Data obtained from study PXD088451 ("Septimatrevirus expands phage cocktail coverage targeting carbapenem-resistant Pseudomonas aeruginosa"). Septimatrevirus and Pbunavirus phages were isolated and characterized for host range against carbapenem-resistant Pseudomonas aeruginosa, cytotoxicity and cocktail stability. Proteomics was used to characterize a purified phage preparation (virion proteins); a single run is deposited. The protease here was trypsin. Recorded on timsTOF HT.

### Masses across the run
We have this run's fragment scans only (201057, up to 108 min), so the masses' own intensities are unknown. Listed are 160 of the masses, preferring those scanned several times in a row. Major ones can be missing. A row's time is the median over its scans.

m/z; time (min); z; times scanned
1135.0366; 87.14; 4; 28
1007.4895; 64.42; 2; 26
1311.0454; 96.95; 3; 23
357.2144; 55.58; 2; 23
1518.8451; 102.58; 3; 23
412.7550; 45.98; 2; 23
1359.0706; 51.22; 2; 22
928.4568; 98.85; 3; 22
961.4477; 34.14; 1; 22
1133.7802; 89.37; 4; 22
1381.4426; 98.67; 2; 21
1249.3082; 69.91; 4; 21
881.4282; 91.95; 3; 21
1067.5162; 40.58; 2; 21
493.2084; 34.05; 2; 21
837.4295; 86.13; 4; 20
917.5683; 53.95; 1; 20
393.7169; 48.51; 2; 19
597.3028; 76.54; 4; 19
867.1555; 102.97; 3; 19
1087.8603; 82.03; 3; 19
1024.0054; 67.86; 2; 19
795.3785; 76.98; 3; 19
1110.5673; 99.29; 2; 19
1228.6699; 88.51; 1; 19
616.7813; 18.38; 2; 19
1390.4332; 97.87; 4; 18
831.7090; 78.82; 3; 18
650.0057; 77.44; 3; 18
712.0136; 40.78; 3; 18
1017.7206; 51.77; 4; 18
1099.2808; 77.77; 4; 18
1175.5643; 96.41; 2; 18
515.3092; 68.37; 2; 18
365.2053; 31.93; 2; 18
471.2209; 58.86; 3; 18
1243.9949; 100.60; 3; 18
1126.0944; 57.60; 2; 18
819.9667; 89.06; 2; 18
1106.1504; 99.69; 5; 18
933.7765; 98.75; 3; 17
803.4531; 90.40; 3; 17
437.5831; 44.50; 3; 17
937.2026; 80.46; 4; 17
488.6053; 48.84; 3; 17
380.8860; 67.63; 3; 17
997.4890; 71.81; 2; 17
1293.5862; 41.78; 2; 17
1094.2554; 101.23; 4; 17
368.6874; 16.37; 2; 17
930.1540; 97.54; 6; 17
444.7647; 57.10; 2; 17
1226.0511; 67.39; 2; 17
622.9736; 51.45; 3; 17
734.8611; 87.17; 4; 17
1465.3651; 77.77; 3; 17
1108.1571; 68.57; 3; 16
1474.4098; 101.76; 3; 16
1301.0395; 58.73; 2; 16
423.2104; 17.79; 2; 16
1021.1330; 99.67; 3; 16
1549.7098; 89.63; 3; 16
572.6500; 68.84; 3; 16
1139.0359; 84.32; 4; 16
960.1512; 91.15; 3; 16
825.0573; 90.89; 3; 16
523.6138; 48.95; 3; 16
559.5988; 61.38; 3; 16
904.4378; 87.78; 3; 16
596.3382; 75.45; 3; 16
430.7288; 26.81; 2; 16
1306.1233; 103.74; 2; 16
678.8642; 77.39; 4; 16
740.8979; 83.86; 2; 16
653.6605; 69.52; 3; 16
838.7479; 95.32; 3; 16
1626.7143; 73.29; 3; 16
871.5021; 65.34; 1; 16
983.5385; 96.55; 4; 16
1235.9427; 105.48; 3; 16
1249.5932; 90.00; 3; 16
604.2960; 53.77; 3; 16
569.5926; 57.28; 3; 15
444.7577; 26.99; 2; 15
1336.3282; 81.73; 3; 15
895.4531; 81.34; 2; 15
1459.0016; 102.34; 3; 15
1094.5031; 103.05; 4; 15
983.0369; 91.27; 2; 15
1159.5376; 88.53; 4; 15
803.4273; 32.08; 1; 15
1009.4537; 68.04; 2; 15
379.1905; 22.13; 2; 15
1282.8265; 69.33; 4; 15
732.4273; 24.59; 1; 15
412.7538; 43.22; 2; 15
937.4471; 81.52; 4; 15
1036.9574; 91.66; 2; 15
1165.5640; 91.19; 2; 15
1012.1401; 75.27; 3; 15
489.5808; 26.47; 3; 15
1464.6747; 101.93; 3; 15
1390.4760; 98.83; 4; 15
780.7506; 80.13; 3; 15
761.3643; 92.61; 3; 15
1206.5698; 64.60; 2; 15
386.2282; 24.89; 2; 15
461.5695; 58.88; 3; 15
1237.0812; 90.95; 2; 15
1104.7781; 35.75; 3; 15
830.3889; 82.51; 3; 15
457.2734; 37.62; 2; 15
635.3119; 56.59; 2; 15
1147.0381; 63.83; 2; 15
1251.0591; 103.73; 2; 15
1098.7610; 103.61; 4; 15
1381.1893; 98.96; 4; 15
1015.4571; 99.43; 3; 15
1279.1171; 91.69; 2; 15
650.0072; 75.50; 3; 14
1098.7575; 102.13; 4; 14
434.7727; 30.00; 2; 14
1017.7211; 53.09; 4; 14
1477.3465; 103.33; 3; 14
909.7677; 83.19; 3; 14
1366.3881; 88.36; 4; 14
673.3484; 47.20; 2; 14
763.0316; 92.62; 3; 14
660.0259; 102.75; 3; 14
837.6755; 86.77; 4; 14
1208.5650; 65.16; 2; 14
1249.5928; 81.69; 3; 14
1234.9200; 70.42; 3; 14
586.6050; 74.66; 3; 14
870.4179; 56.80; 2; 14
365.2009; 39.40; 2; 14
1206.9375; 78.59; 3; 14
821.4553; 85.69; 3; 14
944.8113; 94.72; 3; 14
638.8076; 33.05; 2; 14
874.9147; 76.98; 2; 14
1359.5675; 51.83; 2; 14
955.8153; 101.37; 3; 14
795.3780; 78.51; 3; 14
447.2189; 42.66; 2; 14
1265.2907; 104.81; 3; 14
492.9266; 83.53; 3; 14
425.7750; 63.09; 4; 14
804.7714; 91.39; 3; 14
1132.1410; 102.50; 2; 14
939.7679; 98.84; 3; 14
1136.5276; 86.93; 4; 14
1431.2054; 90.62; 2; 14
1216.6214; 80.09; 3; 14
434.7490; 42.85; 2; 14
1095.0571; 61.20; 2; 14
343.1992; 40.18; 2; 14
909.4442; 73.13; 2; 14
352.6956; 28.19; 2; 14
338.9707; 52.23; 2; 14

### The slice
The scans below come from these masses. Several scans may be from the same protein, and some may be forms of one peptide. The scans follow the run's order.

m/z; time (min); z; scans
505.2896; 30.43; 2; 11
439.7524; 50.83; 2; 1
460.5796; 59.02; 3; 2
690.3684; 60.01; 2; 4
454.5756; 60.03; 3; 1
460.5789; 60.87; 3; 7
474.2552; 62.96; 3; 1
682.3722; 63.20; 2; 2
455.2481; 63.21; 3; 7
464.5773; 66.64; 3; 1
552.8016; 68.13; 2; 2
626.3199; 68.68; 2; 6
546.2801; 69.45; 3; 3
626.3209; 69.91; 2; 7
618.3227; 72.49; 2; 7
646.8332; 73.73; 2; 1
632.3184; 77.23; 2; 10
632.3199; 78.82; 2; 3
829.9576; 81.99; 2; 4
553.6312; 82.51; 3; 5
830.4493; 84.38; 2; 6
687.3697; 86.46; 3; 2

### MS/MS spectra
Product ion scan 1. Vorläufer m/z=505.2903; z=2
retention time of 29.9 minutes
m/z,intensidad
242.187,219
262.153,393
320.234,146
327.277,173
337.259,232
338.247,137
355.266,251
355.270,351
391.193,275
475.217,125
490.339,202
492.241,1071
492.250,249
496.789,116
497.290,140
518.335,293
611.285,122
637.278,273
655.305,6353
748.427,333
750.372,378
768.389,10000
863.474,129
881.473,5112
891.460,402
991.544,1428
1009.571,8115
Proposed sequence: KLIYTESR
Certainty: firm, 99%
Also possible: nothing close
Ions assigned: 262.153 y2, 391.193 y3, 492.241 y4, 655.305 y5, 768.389 y6, 881.473 y7, 242.187 b2, 355.270 b3, 518.335 b4, 748.427 b6, 475.217 y4-NH3, 750.372 y6-H2O, 863.474 y7-H2O, 337.259 b3-H2O, 338.247 b3-NH3, 327.277 a3, 490.339 a4, 1009.571 precursor

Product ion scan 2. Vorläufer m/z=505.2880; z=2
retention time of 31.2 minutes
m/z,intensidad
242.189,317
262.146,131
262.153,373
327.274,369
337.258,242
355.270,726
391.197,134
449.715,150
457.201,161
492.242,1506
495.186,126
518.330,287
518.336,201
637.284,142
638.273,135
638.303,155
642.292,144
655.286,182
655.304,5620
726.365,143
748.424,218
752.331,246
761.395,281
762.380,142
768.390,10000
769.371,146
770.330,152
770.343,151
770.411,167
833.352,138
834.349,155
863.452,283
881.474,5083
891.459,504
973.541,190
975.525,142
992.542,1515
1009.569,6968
Same precursor as scan 1. Recurring here: that scan's b4, b6, y2, y3, y4, y5, y6 and y7.
Proposed sequence: KLIYTESR
Certainty: firm, 99%
Also possible: nothing close
Ions assigned: 262.153 y2, 391.197 y3, 492.242 y4, 655.304 y5, 768.390 y6, 881.474 y7, 242.189 b2, 355.270 b3, 518.336 b4, 748.424 b6, 638.273 y5-NH3, 863.452 y7-H2O, 337.258 b3-H2O, 327.274 a3, 1009.569 precursor

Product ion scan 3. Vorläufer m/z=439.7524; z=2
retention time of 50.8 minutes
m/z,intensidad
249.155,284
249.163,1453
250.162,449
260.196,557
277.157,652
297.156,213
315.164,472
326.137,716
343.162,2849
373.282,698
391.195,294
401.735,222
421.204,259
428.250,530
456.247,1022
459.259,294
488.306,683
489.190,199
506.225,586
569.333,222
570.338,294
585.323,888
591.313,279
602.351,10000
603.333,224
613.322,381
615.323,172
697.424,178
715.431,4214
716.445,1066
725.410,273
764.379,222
Proposed sequence: YINDIIK
Certainty: firm, 99%
Also possible: nothing close
Ions assigned: 260.196 y2, 373.282 y3, 488.306 y4, 602.351 y5, 715.431 y6, 277.157 b2, 391.195 b3, 506.225 b4, 585.323 y5-NH3, 697.424 y6-H2O, 489.190 b4-NH3, 249.163 a2, 343.162 internal-IND, 456.247 internal-INDI

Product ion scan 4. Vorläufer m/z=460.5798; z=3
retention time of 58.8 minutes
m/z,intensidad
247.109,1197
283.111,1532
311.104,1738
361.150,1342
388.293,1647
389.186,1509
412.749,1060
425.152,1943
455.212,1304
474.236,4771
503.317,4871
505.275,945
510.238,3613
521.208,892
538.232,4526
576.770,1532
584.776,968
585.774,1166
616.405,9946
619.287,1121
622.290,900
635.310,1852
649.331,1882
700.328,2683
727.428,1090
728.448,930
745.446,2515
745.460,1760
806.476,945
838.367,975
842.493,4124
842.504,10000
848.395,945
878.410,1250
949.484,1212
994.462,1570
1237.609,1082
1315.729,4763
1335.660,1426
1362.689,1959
Proposed sequence: M[Oxidation]YNIPELDIKK
Certainty: firm, 99%
Also possible: nothing close
Ions assigned: 388.293 y3, 503.317 y4, 616.405 y5, 745.446 y6, 842.493 y7, 311.104 b2, 425.152 b3, 538.232 b4, 727.428 y6-H2O, 412.749 y7-H2O++, 247.109 b2-CH4SO, 361.150 b3-CH4SO, 474.236 b4-CH4SO, 521.208 b4-NH3, 700.328 b6-CH4SO, 283.111 a2, 510.238 a4, 455.212 internal-PELD

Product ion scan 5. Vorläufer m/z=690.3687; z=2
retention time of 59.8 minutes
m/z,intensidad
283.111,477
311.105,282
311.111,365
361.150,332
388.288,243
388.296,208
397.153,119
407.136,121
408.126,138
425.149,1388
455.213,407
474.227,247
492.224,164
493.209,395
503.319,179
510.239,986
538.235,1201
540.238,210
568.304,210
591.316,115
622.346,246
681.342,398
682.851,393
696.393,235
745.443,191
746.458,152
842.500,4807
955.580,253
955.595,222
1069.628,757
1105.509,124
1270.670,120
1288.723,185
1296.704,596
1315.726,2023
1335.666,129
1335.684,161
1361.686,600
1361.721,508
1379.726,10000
Same neutral mass as scan 4, in a different charge state. The peaks in common include that scan's b2, b3, b4, y3, y4, y6 and y7.
Proposed sequence: M[Oxidation]YNIPELDIKK
Certainty: firm, 99%
Also possible: nothing close
Ions assigned: 388.288 y3, 503.319 y4, 745.443 y6, 842.500 y7, 955.580 y8, 1069.628 y9, 311.105 b2, 425.149 b3, 538.235 b4, 1105.509 b9, 361.150 b3-CH4SO, 407.136 b3-H2O, 408.126 b3-NH3, 283.111 a2, 397.153 a3, 510.239 a4, 1379.726 precursor, 455.213 internal-PELD, 696.393 internal-PELDIK

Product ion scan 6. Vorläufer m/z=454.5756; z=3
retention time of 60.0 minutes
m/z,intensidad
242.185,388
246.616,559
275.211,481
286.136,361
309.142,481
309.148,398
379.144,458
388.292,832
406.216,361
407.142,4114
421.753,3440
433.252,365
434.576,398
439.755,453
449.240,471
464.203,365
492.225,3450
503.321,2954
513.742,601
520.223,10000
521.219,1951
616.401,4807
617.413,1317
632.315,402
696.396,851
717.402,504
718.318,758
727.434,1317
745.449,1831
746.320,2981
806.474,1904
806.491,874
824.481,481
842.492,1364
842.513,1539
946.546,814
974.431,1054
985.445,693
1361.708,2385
Proposed sequence: no confident match

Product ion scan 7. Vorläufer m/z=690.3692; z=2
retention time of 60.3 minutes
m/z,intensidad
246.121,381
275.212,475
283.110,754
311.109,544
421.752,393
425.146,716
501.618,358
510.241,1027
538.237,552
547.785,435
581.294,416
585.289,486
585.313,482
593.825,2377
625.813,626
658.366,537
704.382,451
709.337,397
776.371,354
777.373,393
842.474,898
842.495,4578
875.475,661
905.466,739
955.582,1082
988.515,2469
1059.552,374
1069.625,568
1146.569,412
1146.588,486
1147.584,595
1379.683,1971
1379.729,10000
Same precursor as scan 5 and at about the same time. The peaks in common include scan 5's b2, b3, b4, y7, y8 and y9.
Proposed sequence: M[Oxidation]YNIPELDIKK
Certainty: good, 90%
Also possible: nothing close
Ions assigned: 275.212 y2, 842.495 y7, 421.752 y7++, 955.582 y8, 1069.625 y9, 311.109 b2, 425.146 b3, 538.237 b4, 283.110 a2, 510.241 a4, 658.366 precursor-CH4SO++, 1379.729 precursor

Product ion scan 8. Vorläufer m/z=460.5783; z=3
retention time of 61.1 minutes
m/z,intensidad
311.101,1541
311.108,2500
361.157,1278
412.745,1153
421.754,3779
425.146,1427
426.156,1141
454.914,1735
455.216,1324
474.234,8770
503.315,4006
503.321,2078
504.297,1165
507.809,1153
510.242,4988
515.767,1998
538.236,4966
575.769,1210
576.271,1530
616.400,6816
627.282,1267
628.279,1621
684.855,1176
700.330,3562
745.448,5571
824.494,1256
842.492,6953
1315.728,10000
Same precursor as scan 4, but 2 min later. The peaks in common include scan 4's b2, b3, b4, y4, y5, y6 and y7.
Proposed sequence: M[Oxidation]YNIPELDIKK
Certainty: firm, 99%
Also possible: nothing close
Ions assigned: 503.321 y4, 616.400 y5, 745.448 y6, 842.492 y7, 421.754 y7++, 311.108 b2, 425.146 b3, 538.236 b4, 824.494 y7-H2O, 412.745 y7-H2O++, 474.234 b4-CH4SO, 700.330 b6-CH4SO, 510.242 a4, 455.216 internal-PELD

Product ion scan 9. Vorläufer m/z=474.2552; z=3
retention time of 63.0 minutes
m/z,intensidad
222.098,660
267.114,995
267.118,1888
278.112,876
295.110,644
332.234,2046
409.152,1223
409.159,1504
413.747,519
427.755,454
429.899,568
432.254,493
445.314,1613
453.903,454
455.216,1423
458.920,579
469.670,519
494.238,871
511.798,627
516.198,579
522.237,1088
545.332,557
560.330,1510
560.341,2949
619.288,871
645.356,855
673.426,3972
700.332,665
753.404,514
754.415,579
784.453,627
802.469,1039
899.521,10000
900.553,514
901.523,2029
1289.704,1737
Proposed sequence: MYNIPELDIK[Carbamidomethyl]K
Certainty: fair, 70%
Also possible: MYNIPELDIKK[Carbamidomethyl], speculative, 5%
These differ only in where the modification sits.
Ions assigned, taking the likeliest candidate: 332.234 y2, 445.314 y3, 560.341 y4, 673.426 y5, 802.469 y6, 899.521 y7, 1289.704 y10, 645.356 y10++, 295.110 b2, 409.152 b3, 522.237 b4, 619.288 b5, 784.453 y6-H2O, 267.118 a2, 278.112 internal-YN, 455.216 internal-PELD

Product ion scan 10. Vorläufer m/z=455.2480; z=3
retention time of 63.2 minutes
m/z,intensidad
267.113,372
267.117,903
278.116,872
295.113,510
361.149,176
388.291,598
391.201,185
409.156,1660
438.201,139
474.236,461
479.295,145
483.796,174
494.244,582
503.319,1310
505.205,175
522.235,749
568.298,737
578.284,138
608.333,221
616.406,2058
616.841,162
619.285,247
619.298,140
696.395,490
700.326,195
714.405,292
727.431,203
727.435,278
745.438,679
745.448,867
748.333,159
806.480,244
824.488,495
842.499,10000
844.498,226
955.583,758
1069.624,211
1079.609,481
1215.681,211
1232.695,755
Compared with scan 8, the neutral mass is about 15.99 Da lighter. The peaks in common include scan 8's y4, y5, y6 and y7. Shifted by that mass: scan 8's b2 to 295.113, b3 to 409.156, b4 to 522.235.
Proposed sequence: MYNIPELDIKK
Certainty: firm, 99%
Also possible: nothing close
Ions assigned: 388.291 y3, 503.319 y4, 616.406 y5, 745.448 y6, 842.499 y7, 955.583 y8, 1069.624 y9, 1232.695 y10, 616.841 y10++, 295.113 b2, 409.156 b3, 522.235 b4, 619.285 b5, 748.333 b6, 727.435 y6-H2O, 824.488 y7-H2O, 1215.681 y10-NH3, 608.333 y10-NH3++, 505.205 b4-NH3, 267.117 a2, 494.244 a4, 278.116 internal-YN, 391.201 internal-YNI, 568.298 internal-PELDI, 696.395 internal-PELDIK

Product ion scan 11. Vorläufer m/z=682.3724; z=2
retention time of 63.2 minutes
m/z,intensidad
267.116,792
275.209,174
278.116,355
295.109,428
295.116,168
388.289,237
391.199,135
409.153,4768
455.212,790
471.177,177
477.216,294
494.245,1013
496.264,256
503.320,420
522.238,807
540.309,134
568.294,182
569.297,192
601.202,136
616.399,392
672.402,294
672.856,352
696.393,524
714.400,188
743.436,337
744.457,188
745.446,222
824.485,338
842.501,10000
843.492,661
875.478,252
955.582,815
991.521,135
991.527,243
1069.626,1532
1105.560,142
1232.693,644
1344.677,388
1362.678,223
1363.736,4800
Same neutral mass as scan 10, at another charge and at about the same time. Recurring here: scan 10's y3, y4, y5, y6, y7, y8, y9 and y10.
Proposed sequence: MYNIPELDIKK
Certainty: firm, 99%
Also possible: nothing close
Ions assigned: 275.209 y2, 388.289 y3, 503.320 y4, 616.399 y5, 745.446 y6, 842.501 y7, 955.582 y8, 1069.626 y9, 1232.693 y10, 295.109 b2, 409.153 b3, 522.238 b4, 824.485 y7-H2O, 267.116 a2, 494.245 a4, 1363.736 precursor, 278.116 internal-YN, 391.199 internal-YNI, 455.212 internal-PELD, 568.294 internal-PELDI, 696.393 internal-PELDIK

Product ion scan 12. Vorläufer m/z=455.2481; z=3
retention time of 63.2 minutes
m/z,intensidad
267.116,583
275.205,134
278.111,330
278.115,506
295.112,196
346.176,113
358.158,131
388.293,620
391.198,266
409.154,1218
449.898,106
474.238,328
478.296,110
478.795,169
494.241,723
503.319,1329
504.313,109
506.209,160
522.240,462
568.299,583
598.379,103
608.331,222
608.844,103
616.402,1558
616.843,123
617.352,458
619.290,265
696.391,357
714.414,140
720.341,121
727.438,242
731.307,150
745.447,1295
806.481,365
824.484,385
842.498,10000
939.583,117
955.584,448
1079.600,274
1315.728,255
Same precursor as scan 10 and at about the same time. Shared peaks include scan 10's b5, y3, y4, y5, y6, y7, y8 and y10++.
Proposed sequence: MYNIPELDIKK
Certainty: firm, 99%
Also possible: nothing close
Ions assigned: 275.205 y2, 388.293 y3, 503.319 y4, 616.402 y5, 745.447 y6, 842.498 y7, 955.584 y8, 478.296 y8++, 616.843 y10++, 295.112 b2, 409.154 b3, 522.240 b4, 619.290 b5, 727.438 y6-H2O, 824.484 y7-H2O, 608.331 y10-NH3++, 731.307 b6-NH3, 267.116 a2, 494.241 a4, 278.115 internal-YN, 391.198 internal-YNI, 568.299 internal-PELDI, 696.391 internal-PELDIK

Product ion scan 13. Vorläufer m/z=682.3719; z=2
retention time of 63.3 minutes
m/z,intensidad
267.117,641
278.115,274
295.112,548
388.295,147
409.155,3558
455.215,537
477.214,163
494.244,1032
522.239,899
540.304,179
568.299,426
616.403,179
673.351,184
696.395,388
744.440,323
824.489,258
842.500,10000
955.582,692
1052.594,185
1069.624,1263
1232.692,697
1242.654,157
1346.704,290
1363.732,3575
Same precursor as scan 11 and at about the same time. Shared peaks include that scan's b3, b4, y3, y5, y7, y8, y9 and y10.
Proposed sequence: MYNIPELDIKK
Certainty: firm, 99%
Also possible: nothing close
Ions assigned: 388.295 y3, 616.403 y5, 842.500 y7, 955.582 y8, 1069.624 y9, 1232.692 y10, 295.112 b2, 409.155 b3, 522.239 b4, 824.489 y7-H2O, 1052.594 y9-NH3, 267.117 a2, 494.244 a4, 1363.732 precursor, 278.115 internal-YN, 455.215 internal-PELD, 568.299 internal-PELDI, 696.395 internal-PELDIK

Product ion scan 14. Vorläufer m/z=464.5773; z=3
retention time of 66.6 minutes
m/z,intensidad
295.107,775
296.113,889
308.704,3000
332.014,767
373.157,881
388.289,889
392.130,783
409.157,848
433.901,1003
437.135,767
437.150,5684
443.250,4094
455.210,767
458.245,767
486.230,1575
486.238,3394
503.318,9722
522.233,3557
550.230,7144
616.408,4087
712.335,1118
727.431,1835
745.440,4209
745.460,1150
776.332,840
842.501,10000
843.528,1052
Compared with scan 11, the neutral mass is about 27.98 Da heavier. The peaks in common include scan 11's y3, y4, y5, y6 and y7. Moved by the same mass: that scan's b4 to 550.230.
Proposed sequence: [Formyl]-MYNIPELDIKK
Certainty: good, 90%
Also possible: nothing close
Ions assigned: 388.289 y3, 503.318 y4, 616.408 y5, 308.704 y5++, 745.440 y6, 842.501 y7, 437.150 b3, 550.230 b4, 776.332 b6, 727.431 y6-H2O, 295.107 a2, 409.157 a3, 455.210 internal-PELD

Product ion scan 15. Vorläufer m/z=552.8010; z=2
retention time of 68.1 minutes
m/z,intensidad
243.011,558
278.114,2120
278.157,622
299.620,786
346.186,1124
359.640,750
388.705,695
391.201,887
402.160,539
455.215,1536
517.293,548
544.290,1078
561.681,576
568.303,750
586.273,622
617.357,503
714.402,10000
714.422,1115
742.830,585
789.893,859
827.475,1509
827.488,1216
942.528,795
Proposed sequence: YNIPELDIK
Certainty: fair, 70%
Also possible: nothing close
Ions assigned: 617.357 y5, 714.402 y6, 827.488 y7, 278.114 b2, 391.201 b3, 544.290 precursor-NH3++, 455.215 internal-PELD, 568.303 internal-PELDI

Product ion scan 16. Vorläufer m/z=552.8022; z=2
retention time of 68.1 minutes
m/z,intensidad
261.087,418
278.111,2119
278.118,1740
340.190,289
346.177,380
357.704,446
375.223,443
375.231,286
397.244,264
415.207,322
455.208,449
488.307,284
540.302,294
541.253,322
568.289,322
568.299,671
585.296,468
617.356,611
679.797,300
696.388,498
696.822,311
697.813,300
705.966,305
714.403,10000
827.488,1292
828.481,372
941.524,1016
Proposed sequence: YNIPELDIK
Certainty: firm, 99%
Also possible: nothing close
Ions assigned: 375.223 y3, 488.307 y4, 617.356 y5, 714.403 y6, 357.704 y6++, 827.488 y7, 941.524 y8, 278.111 b2, 696.388 y6-H2O, 261.087 b2-NH3, 568.299 internal-PELDI

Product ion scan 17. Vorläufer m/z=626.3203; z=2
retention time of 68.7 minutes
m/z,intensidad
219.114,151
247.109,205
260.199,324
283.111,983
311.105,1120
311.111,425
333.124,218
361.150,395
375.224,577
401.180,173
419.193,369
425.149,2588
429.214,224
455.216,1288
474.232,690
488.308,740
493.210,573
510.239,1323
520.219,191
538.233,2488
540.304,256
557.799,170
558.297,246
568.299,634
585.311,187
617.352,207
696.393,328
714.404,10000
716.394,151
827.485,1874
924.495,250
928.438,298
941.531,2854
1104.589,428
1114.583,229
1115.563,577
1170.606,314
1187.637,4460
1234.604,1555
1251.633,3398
Against scan 8, the neutral mass is about 128.09 Da lighter. Shared peaks include that scan's b2, b3 and b4. Moved by the same mass: scan 8's y4 to 375.224 (y3 here), y5 to 488.308 (y4 here), y6 to 617.352 (y5 here), y7 to 714.404 (y6 here).
Proposed sequence: M[Oxidation]YNIPELDIK
Certainty: firm, 99%
Also possible: nothing close
Ions assigned: 260.199 y2, 375.224 y3, 488.308 y4, 617.352 y5, 714.404 y6, 827.485 y7, 941.531 y8, 1104.589 y9, 311.105 b2, 425.149 b3, 538.233 b4, 696.393 y6-H2O, 247.109 b2-CH4SO, 361.150 b3-CH4SO, 474.232 b4-CH4SO, 520.219 b4-H2O, 928.438 b8-CH4SO, 283.111 a2, 510.239 a4, 1251.633 precursor, 455.216 internal-PELD, 568.299 internal-PELDI

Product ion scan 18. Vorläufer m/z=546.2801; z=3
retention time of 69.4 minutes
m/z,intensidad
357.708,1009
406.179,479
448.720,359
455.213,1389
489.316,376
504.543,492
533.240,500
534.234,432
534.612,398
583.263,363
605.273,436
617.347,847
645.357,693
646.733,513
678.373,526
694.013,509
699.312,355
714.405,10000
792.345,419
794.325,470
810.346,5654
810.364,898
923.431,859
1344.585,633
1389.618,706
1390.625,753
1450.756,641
Relative to scan 16, the neutral mass is about 532.23 Da heavier. Shared peaks include scan 16's y5, y6 and y6++. Moved by the same mass: scan 16's b2 to 810.346 (b7 here).
Proposed sequence: DASKMYNIPELDIK
Certainty: good, 90%
Also possible: nothing close
Ions assigned: 617.347 y5, 714.405 y6, 357.708 y6++, 1450.756 y12, 533.240 b5, 810.346 b7, 923.431 b8, 455.213 internal-PELD

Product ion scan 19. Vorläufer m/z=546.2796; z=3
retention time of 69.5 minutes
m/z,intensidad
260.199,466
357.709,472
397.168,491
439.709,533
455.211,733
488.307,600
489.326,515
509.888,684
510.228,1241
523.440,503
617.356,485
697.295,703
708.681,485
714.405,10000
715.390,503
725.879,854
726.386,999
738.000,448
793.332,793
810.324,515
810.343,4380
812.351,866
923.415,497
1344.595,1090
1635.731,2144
Same precursor as scan 18 and at about the same time. The peaks in common include scan 18's b7, b8, y5, y6 and y6++.
Proposed sequence: DASKMYNIPELDIK
Certainty: good, 90%
Also possible: nothing close
Ions assigned: 260.199 y2, 488.307 y4, 617.356 y5, 714.405 y6, 357.709 y6++, 725.879 y12++, 810.343 b7, 923.415 b8, 793.332 b7-NH3, 397.168 b7-NH3++, 455.211 internal-PELD, 726.386 y12++ isotope

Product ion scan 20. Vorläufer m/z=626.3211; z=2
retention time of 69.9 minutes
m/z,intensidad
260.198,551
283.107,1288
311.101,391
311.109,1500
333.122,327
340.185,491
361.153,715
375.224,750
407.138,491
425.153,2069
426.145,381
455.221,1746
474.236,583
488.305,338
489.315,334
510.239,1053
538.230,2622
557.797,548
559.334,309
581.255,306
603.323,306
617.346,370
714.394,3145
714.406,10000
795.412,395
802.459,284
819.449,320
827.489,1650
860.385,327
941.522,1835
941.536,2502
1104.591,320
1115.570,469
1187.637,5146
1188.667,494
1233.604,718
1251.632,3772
Same precursor as scan 17. Recurring here: that scan's y2, y3, y4, y5, y6, y7, y8 and y9.
Proposed sequence: M[Oxidation]YNIPELDIK
Certainty: firm, 99%
Also possible: nothing close
Ions assigned: 260.198 y2, 375.224 y3, 488.305 y4, 617.346 y5, 714.406 y6, 827.489 y7, 941.536 y8, 1104.591 y9, 311.109 b2, 425.153 b3, 538.230 b4, 361.153 b3-CH4SO, 407.138 b3-H2O, 474.236 b4-CH4SO, 860.385 b7-NH3, 283.107 a2, 510.239 a4, 1251.632 precursor, 340.185 internal-IPE

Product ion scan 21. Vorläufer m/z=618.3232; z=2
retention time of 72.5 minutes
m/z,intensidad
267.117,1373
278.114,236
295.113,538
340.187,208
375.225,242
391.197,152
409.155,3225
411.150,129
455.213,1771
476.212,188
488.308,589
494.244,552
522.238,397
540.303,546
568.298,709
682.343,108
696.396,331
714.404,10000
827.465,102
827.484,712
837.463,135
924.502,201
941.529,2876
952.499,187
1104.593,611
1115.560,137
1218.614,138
Relative to scan 17, the neutral mass is about 15.99 Da lighter. Shared peaks include that scan's y3, y4, y6, y7, y8 and y9. Shifted by that mass: scan 17's b2 to 295.113, b3 to 409.155, b4 to 522.238.
Proposed sequence: MYNIPELDIK
Certainty: firm, 99%
Also possible: nothing close
Ions assigned: 375.225 y3, 488.308 y4, 714.404 y6, 827.484 y7, 941.529 y8, 1104.593 y9, 295.113 b2, 409.155 b3, 522.238 b4, 696.396 y6-H2O, 924.502 y8-NH3, 267.117 a2, 494.244 a4, 278.114 internal-YN, 340.187 internal-IPE, 391.197 internal-YNI, 455.213 internal-PELD, 568.298 internal-PELDI

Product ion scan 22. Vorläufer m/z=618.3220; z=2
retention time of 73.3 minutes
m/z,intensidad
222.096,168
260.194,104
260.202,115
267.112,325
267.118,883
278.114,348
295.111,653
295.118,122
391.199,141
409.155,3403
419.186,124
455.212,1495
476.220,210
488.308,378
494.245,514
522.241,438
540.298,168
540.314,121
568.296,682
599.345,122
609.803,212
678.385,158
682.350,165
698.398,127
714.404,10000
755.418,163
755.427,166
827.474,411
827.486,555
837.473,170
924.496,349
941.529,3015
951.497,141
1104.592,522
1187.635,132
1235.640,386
Same precursor as scan 21. The peaks in common include that scan's b2, b3, b4, y4, y6, y7, y8 and y9.
Proposed sequence: MYNIPELDIK
Certainty: firm, 99%
Also possible: nothing close
Ions assigned: 260.194 y2, 488.308 y4, 714.404 y6, 827.486 y7, 941.529 y8, 1104.592 y9, 295.111 b2, 409.155 b3, 522.241 b4, 599.345 y5-H2O, 924.496 y8-NH3, 267.118 a2, 494.245 a4, 609.803 precursor-NH3++, 1235.640 precursor, 278.114 internal-YN, 391.199 internal-YNI, 455.212 internal-PELD, 568.296 internal-PELDI

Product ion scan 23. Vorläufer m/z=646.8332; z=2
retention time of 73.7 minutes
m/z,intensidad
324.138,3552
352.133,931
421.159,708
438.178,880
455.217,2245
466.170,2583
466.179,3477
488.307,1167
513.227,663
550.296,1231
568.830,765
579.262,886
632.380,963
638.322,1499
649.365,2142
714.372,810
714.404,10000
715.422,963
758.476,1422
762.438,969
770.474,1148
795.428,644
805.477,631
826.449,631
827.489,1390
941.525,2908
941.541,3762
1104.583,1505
Compared with scan 21, the neutral mass is about 57.02 Da heavier. Recurring here: scan 21's y4, y6, y7, y8 and y9. Moved by the same mass: that scan's b2 to 352.133, b3 to 466.179, b4 to 579.262.
Proposed sequence: [Carbamidomethyl]-MYNIPELDIK
Certainty: tentative, 60%
Also possible: M[Carbamidomethyl]YNIPELDIK, speculative, 30%
These differ only in where the modification sits.
Ions assigned, taking the likeliest candidate: 488.307 y4, 714.404 y6, 827.489 y7, 941.525 y8, 1104.583 y9, 352.133 b2, 466.179 b3, 579.262 b4, 324.138 a2, 438.178 a3, 638.322 precursor-NH3++, 455.217 internal-PELD

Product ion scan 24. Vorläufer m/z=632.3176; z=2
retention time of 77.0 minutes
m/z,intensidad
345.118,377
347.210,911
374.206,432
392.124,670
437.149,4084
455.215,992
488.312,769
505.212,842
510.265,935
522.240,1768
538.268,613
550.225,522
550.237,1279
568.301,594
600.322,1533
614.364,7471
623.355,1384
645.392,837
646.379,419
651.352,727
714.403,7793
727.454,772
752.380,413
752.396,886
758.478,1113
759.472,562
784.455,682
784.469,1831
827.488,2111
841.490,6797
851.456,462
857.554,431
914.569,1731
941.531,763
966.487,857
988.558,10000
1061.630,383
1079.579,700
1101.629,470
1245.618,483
Proposed sequence: [Formyl]-MYNIPELDIK
Certainty: tentative, 40%
Also possible: nothing close
Ions assigned: 488.312 y4, 714.403 y6, 827.488 y7, 941.531 y8, 437.149 b3, 550.237 b4, 600.322 y5-NH3, 522.240 a4, 455.215 internal-PELD, 568.301 internal-PELDI

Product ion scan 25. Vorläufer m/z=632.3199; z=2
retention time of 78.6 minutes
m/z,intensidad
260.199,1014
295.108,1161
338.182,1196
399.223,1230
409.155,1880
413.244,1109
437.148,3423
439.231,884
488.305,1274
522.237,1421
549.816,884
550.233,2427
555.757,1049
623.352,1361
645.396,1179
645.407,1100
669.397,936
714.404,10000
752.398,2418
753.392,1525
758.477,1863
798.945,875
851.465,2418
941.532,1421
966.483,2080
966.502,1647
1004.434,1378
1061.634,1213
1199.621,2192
Against scan 21, this peptide measures about 27.99 Da heavier. The peaks in common include scan 21's y4, y6 and y8. Moved by the same mass: that scan's b3 to 437.148, b4 to 550.233.
Proposed sequence: [Formyl]-MYNIPELDIK
Certainty: good, 85%
Also possible: nothing close
Ions assigned: 260.199 y2, 488.305 y4, 714.404 y6, 941.532 y8, 437.148 b3, 550.233 b4, 1004.434 b8, 295.108 a2, 409.155 a3, 522.237 a4

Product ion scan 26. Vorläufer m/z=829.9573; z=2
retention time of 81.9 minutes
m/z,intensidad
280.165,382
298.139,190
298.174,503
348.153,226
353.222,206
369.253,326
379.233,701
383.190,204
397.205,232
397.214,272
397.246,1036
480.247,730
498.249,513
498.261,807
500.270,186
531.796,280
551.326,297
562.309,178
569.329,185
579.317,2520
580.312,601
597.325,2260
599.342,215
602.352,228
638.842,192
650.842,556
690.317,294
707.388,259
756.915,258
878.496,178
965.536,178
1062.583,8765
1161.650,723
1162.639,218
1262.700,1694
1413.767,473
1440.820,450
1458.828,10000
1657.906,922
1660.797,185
Proposed sequence: AEPVTVPSYINDIIK
Certainty: firm, 99%
Also possible: nothing close
Ions assigned: 602.352 y5, 878.496 y7, 965.536 y8, 1062.583 y9, 531.796 y9++, 1161.650 y10, 1262.700 y11, 1458.828 y13, 298.139 b3, 397.205 b4, 498.261 b5, 597.325 b6, 1440.820 y13-H2O, 480.247 b5-H2O, 579.317 b6-H2O, 569.329 a6, 280.165 internal-PVT-H2O, 298.174 internal-PVT, 348.153 internal-PSY, 397.246 internal-PVTV

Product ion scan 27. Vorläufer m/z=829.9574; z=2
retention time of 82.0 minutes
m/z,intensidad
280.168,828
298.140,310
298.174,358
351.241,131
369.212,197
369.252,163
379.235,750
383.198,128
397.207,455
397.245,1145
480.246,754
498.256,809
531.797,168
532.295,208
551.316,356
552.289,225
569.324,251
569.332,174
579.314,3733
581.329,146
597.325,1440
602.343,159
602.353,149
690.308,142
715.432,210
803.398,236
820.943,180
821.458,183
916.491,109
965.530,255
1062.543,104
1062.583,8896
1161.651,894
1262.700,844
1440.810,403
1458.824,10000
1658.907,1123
Same precursor as scan 26 and at about the same time. Recurring here: that scan's b6, y5, y8, y9, y9++, y10, y11 and y13.
Proposed sequence: AEPVTVPSYINDIIK
Certainty: firm, 99%
Also possible: nothing close
Ions assigned: 602.353 y5, 715.432 y6, 965.530 y8, 1062.583 y9, 531.797 y9++, 1161.651 y10, 581.329 y10++, 1262.700 y11, 1458.824 y13, 298.140 b3, 397.207 b4, 498.256 b5, 597.325 b6, 1440.810 y13-H2O, 480.246 b5-H2O, 579.314 b6-H2O, 369.212 a4, 569.332 a6, 820.943 precursor-H2O++, 1658.907 precursor, 298.174 internal-PVT, 397.245 internal-PVTV, 690.308 internal-PSYIND, 532.295 y9++ isotope

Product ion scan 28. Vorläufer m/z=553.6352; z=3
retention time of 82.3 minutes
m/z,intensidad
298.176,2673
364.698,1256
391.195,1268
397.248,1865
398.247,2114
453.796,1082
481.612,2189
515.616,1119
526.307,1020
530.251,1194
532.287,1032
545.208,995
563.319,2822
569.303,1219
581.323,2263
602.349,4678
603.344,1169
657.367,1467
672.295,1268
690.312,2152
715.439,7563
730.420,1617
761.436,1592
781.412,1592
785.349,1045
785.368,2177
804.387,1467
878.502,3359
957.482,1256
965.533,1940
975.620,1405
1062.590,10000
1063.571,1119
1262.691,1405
Same neutral mass as scan 26, at another charge and at about the same time. Shared peaks include that scan's y5, y7, y8, y9 and y11.
Proposed sequence: AEPVTVPSYINDIIK
Certainty: good, 90%
Also possible: nothing close
Ions assigned: 602.349 y5, 715.439 y6, 878.502 y7, 965.533 y8, 1062.590 y9, 581.323 y10++, 1262.691 y11, 781.412 b8, 298.176 internal-PVT, 397.248 internal-PVTV, 690.312 internal-PSYIND

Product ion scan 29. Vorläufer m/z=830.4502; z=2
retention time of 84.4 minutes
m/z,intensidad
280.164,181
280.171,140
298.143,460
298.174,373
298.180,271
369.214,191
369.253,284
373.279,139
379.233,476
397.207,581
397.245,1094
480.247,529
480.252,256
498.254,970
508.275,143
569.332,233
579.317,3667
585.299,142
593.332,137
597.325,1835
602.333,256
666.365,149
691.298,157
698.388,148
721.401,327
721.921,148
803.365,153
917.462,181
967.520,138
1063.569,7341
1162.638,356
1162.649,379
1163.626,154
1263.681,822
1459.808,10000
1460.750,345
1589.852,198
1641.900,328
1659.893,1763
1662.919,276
Relative to scan 27, the neutral mass is about 0.99 Da heavier. Recurring here: scan 27's b3, b4, b5 and b6. Moved by the same mass: scan 27's y9 to 1063.569, y10 to 1162.638, y11 to 1263.681, y13 to 1459.808.
Proposed sequence: AEPVTVPSYIN[Deamidated]DIIK
Certainty: fair, 80%
Also possible: nothing close
Ions assigned: 373.279 y3, 1063.569 y9, 1162.638 y10, 1263.681 y11, 1459.808 y13, 298.143 b3, 397.207 b4, 498.254 b5, 597.325 b6, 721.401 y13-H2O++, 480.247 b5-H2O, 579.317 b6-H2O, 369.214 a4, 569.332 a6, 1659.893 precursor, 280.164 internal-PVT-H2O, 298.174 internal-PVT, 397.245 internal-PVTV, 691.298 internal-PSYIN[Deamidated]D

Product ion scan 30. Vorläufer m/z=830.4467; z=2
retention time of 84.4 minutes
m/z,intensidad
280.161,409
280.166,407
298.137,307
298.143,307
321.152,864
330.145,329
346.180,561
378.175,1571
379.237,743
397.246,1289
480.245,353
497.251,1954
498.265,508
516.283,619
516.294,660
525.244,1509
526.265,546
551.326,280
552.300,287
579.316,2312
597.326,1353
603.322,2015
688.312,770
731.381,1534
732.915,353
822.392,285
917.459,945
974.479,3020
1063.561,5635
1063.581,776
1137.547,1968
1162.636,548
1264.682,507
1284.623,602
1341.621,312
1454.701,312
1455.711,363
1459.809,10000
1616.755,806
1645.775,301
Compared with scan 27, this peptide measures about 0.98 Da heavier. Recurring here: scan 27's b3, b5 and b6. Shifted by that mass: scan 27's y9 to 1063.561, y10 to 1162.636, y13 to 1459.809.
Proposed sequence: AEPVTVPSYIN[Deamidated]DIIK
Certainty: tentative, 60%
Also possible: nothing close
Ions assigned: 1063.561 y9, 1162.636 y10, 1459.809 y13, 298.137 b3, 498.265 b5, 597.326 b6, 480.245 b5-H2O, 579.316 b6-H2O, 397.246 internal-PVTV

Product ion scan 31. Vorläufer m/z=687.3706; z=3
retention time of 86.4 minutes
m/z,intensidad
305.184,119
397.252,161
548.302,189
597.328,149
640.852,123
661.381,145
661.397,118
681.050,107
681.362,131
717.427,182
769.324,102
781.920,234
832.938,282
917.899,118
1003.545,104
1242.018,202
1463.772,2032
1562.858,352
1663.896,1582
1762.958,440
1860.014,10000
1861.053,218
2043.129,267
Compared with scan 27, the neutral mass is about 401.19 Da heavier. The peaks in common include that scan's b6. Shifted by that mass, divided by the ion's charge: scan 27's y5 to 1003.545 (y9 here), y9 to 1463.772 (y13 here), y10 to 1562.858 (y14 here), y10++ to 781.920 (y14++ here), y11 to 1663.896 (y15 here).
Proposed sequence: AEPVTVPSYINDIIKDASK
Certainty: firm, 99%
Also possible: nothing close
Ions assigned: 305.184 y3, 548.302 y5, 661.381 y6, 1003.545 y9, 1463.772 y13, 1562.858 y14, 781.920 y14++, 1663.896 y15, 1762.958 y16, 1860.014 y17, 597.328 b6, 681.362 precursor-H2O+++

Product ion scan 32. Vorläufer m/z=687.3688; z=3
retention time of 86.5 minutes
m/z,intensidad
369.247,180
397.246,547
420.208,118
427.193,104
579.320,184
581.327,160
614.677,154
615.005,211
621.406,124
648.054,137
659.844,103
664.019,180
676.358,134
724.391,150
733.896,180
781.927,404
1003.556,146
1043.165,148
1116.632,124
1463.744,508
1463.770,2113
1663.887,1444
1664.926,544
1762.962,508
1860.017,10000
Same precursor as scan 31 and at about the same time. Shared peaks include scan 31's y9, y13, y14++, y15, y16 and y17.
Proposed sequence: AEPVTVPSYINDIIKDASK
Certainty: good, 90%
Also possible: nothing close
Ions assigned: 420.208 y4, 1003.556 y9, 1116.632 y10, 1463.770 y13, 781.927 y14++, 1663.887 y15, 1762.962 y16, 1860.017 y17, 579.320 b6-H2O, 676.358 b7-H2O, 397.246 internal-PVTV, 581.327 internal-PVTVPS

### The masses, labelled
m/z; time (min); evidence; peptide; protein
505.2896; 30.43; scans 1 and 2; KLIYTESR; Internal (Core) protein (A0A6M4B765)
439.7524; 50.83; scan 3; YINDIIK; Internal (Core) protein (A0A6M4B765)
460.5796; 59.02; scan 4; M[Oxidation]YNIPELDIKK; Internal (Core) protein (A0A6M4B765)
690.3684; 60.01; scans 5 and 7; M[Oxidation]YNIPELDIKK; Internal (Core) protein (A0A6M4B765)
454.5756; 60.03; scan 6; unknown; -
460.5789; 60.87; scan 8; M[Oxidation]YNIPELDIKK; Internal (Core) protein (A0A6M4B765)
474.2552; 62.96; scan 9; MYNIPELDIK[Carbamidomethyl]K (uncertain); Internal (Core) protein (A0A6M4B765), if the peptide is right
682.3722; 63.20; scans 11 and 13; MYNIPELDIKK; Internal (Core) protein (A0A6M4B765)
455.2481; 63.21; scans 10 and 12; MYNIPELDIKK; Internal (Core) protein (A0A6M4B765)
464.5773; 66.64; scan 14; [Formyl]-MYNIPELDIKK; Internal (Core) protein (A0A6M4B765)
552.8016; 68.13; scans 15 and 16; YNIPELDIK; Internal (Core) protein (A0A6M4B765)
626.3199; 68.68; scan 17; M[Oxidation]YNIPELDIK; Internal (Core) protein (A0A6M4B765)
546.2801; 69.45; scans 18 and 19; DASKMYNIPELDIK; Internal (Core) protein (A0A6M4B765)
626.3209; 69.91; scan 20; M[Oxidation]YNIPELDIK; Internal (Core) protein (A0A6M4B765)
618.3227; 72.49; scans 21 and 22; MYNIPELDIK; Internal (Core) protein (A0A6M4B765)
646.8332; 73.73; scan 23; [Carbamidomethyl]-MYNIPELDIK (site uncertain); Internal (Core) protein (A0A6M4B765)
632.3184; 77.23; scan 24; [Formyl]-MYNIPELDIK (only a guess); Internal (Core) protein (A0A6M4B765), if the peptide is right
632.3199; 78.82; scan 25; [Formyl]-MYNIPELDIK; Internal (Core) protein (A0A6M4B765)
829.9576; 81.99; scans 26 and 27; AEPVTVPSYINDIIK; Internal (Core) protein (A0A6M4B765)
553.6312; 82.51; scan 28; AEPVTVPSYINDIIK; Internal (Core) protein (A0A6M4B765)
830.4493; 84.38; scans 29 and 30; AEPVTVPSYIN[Deamidated]DIIK (uncertain); Internal (Core) protein (A0A6M4B765), if the peptide is right
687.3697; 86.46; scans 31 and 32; AEPVTVPSYINDIIKDASK; Internal (Core) protein (A0A6M4B765)

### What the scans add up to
- Scans 1, 2, 3, 4, 5, 7, 8, 10, 11, 12, 13, 14, 16, 17, 18, 19, 20, 21, 22, 23, 25, 26, 27, 28, 31 and 32: 8 peptides of Internal (Core) protein (A0A6M4B765, Pseudomonas phage Epa15). These scans cover residues 478-514 of its 858 residues. Scans 9, 15, 24, 29 and 30 may belong here too.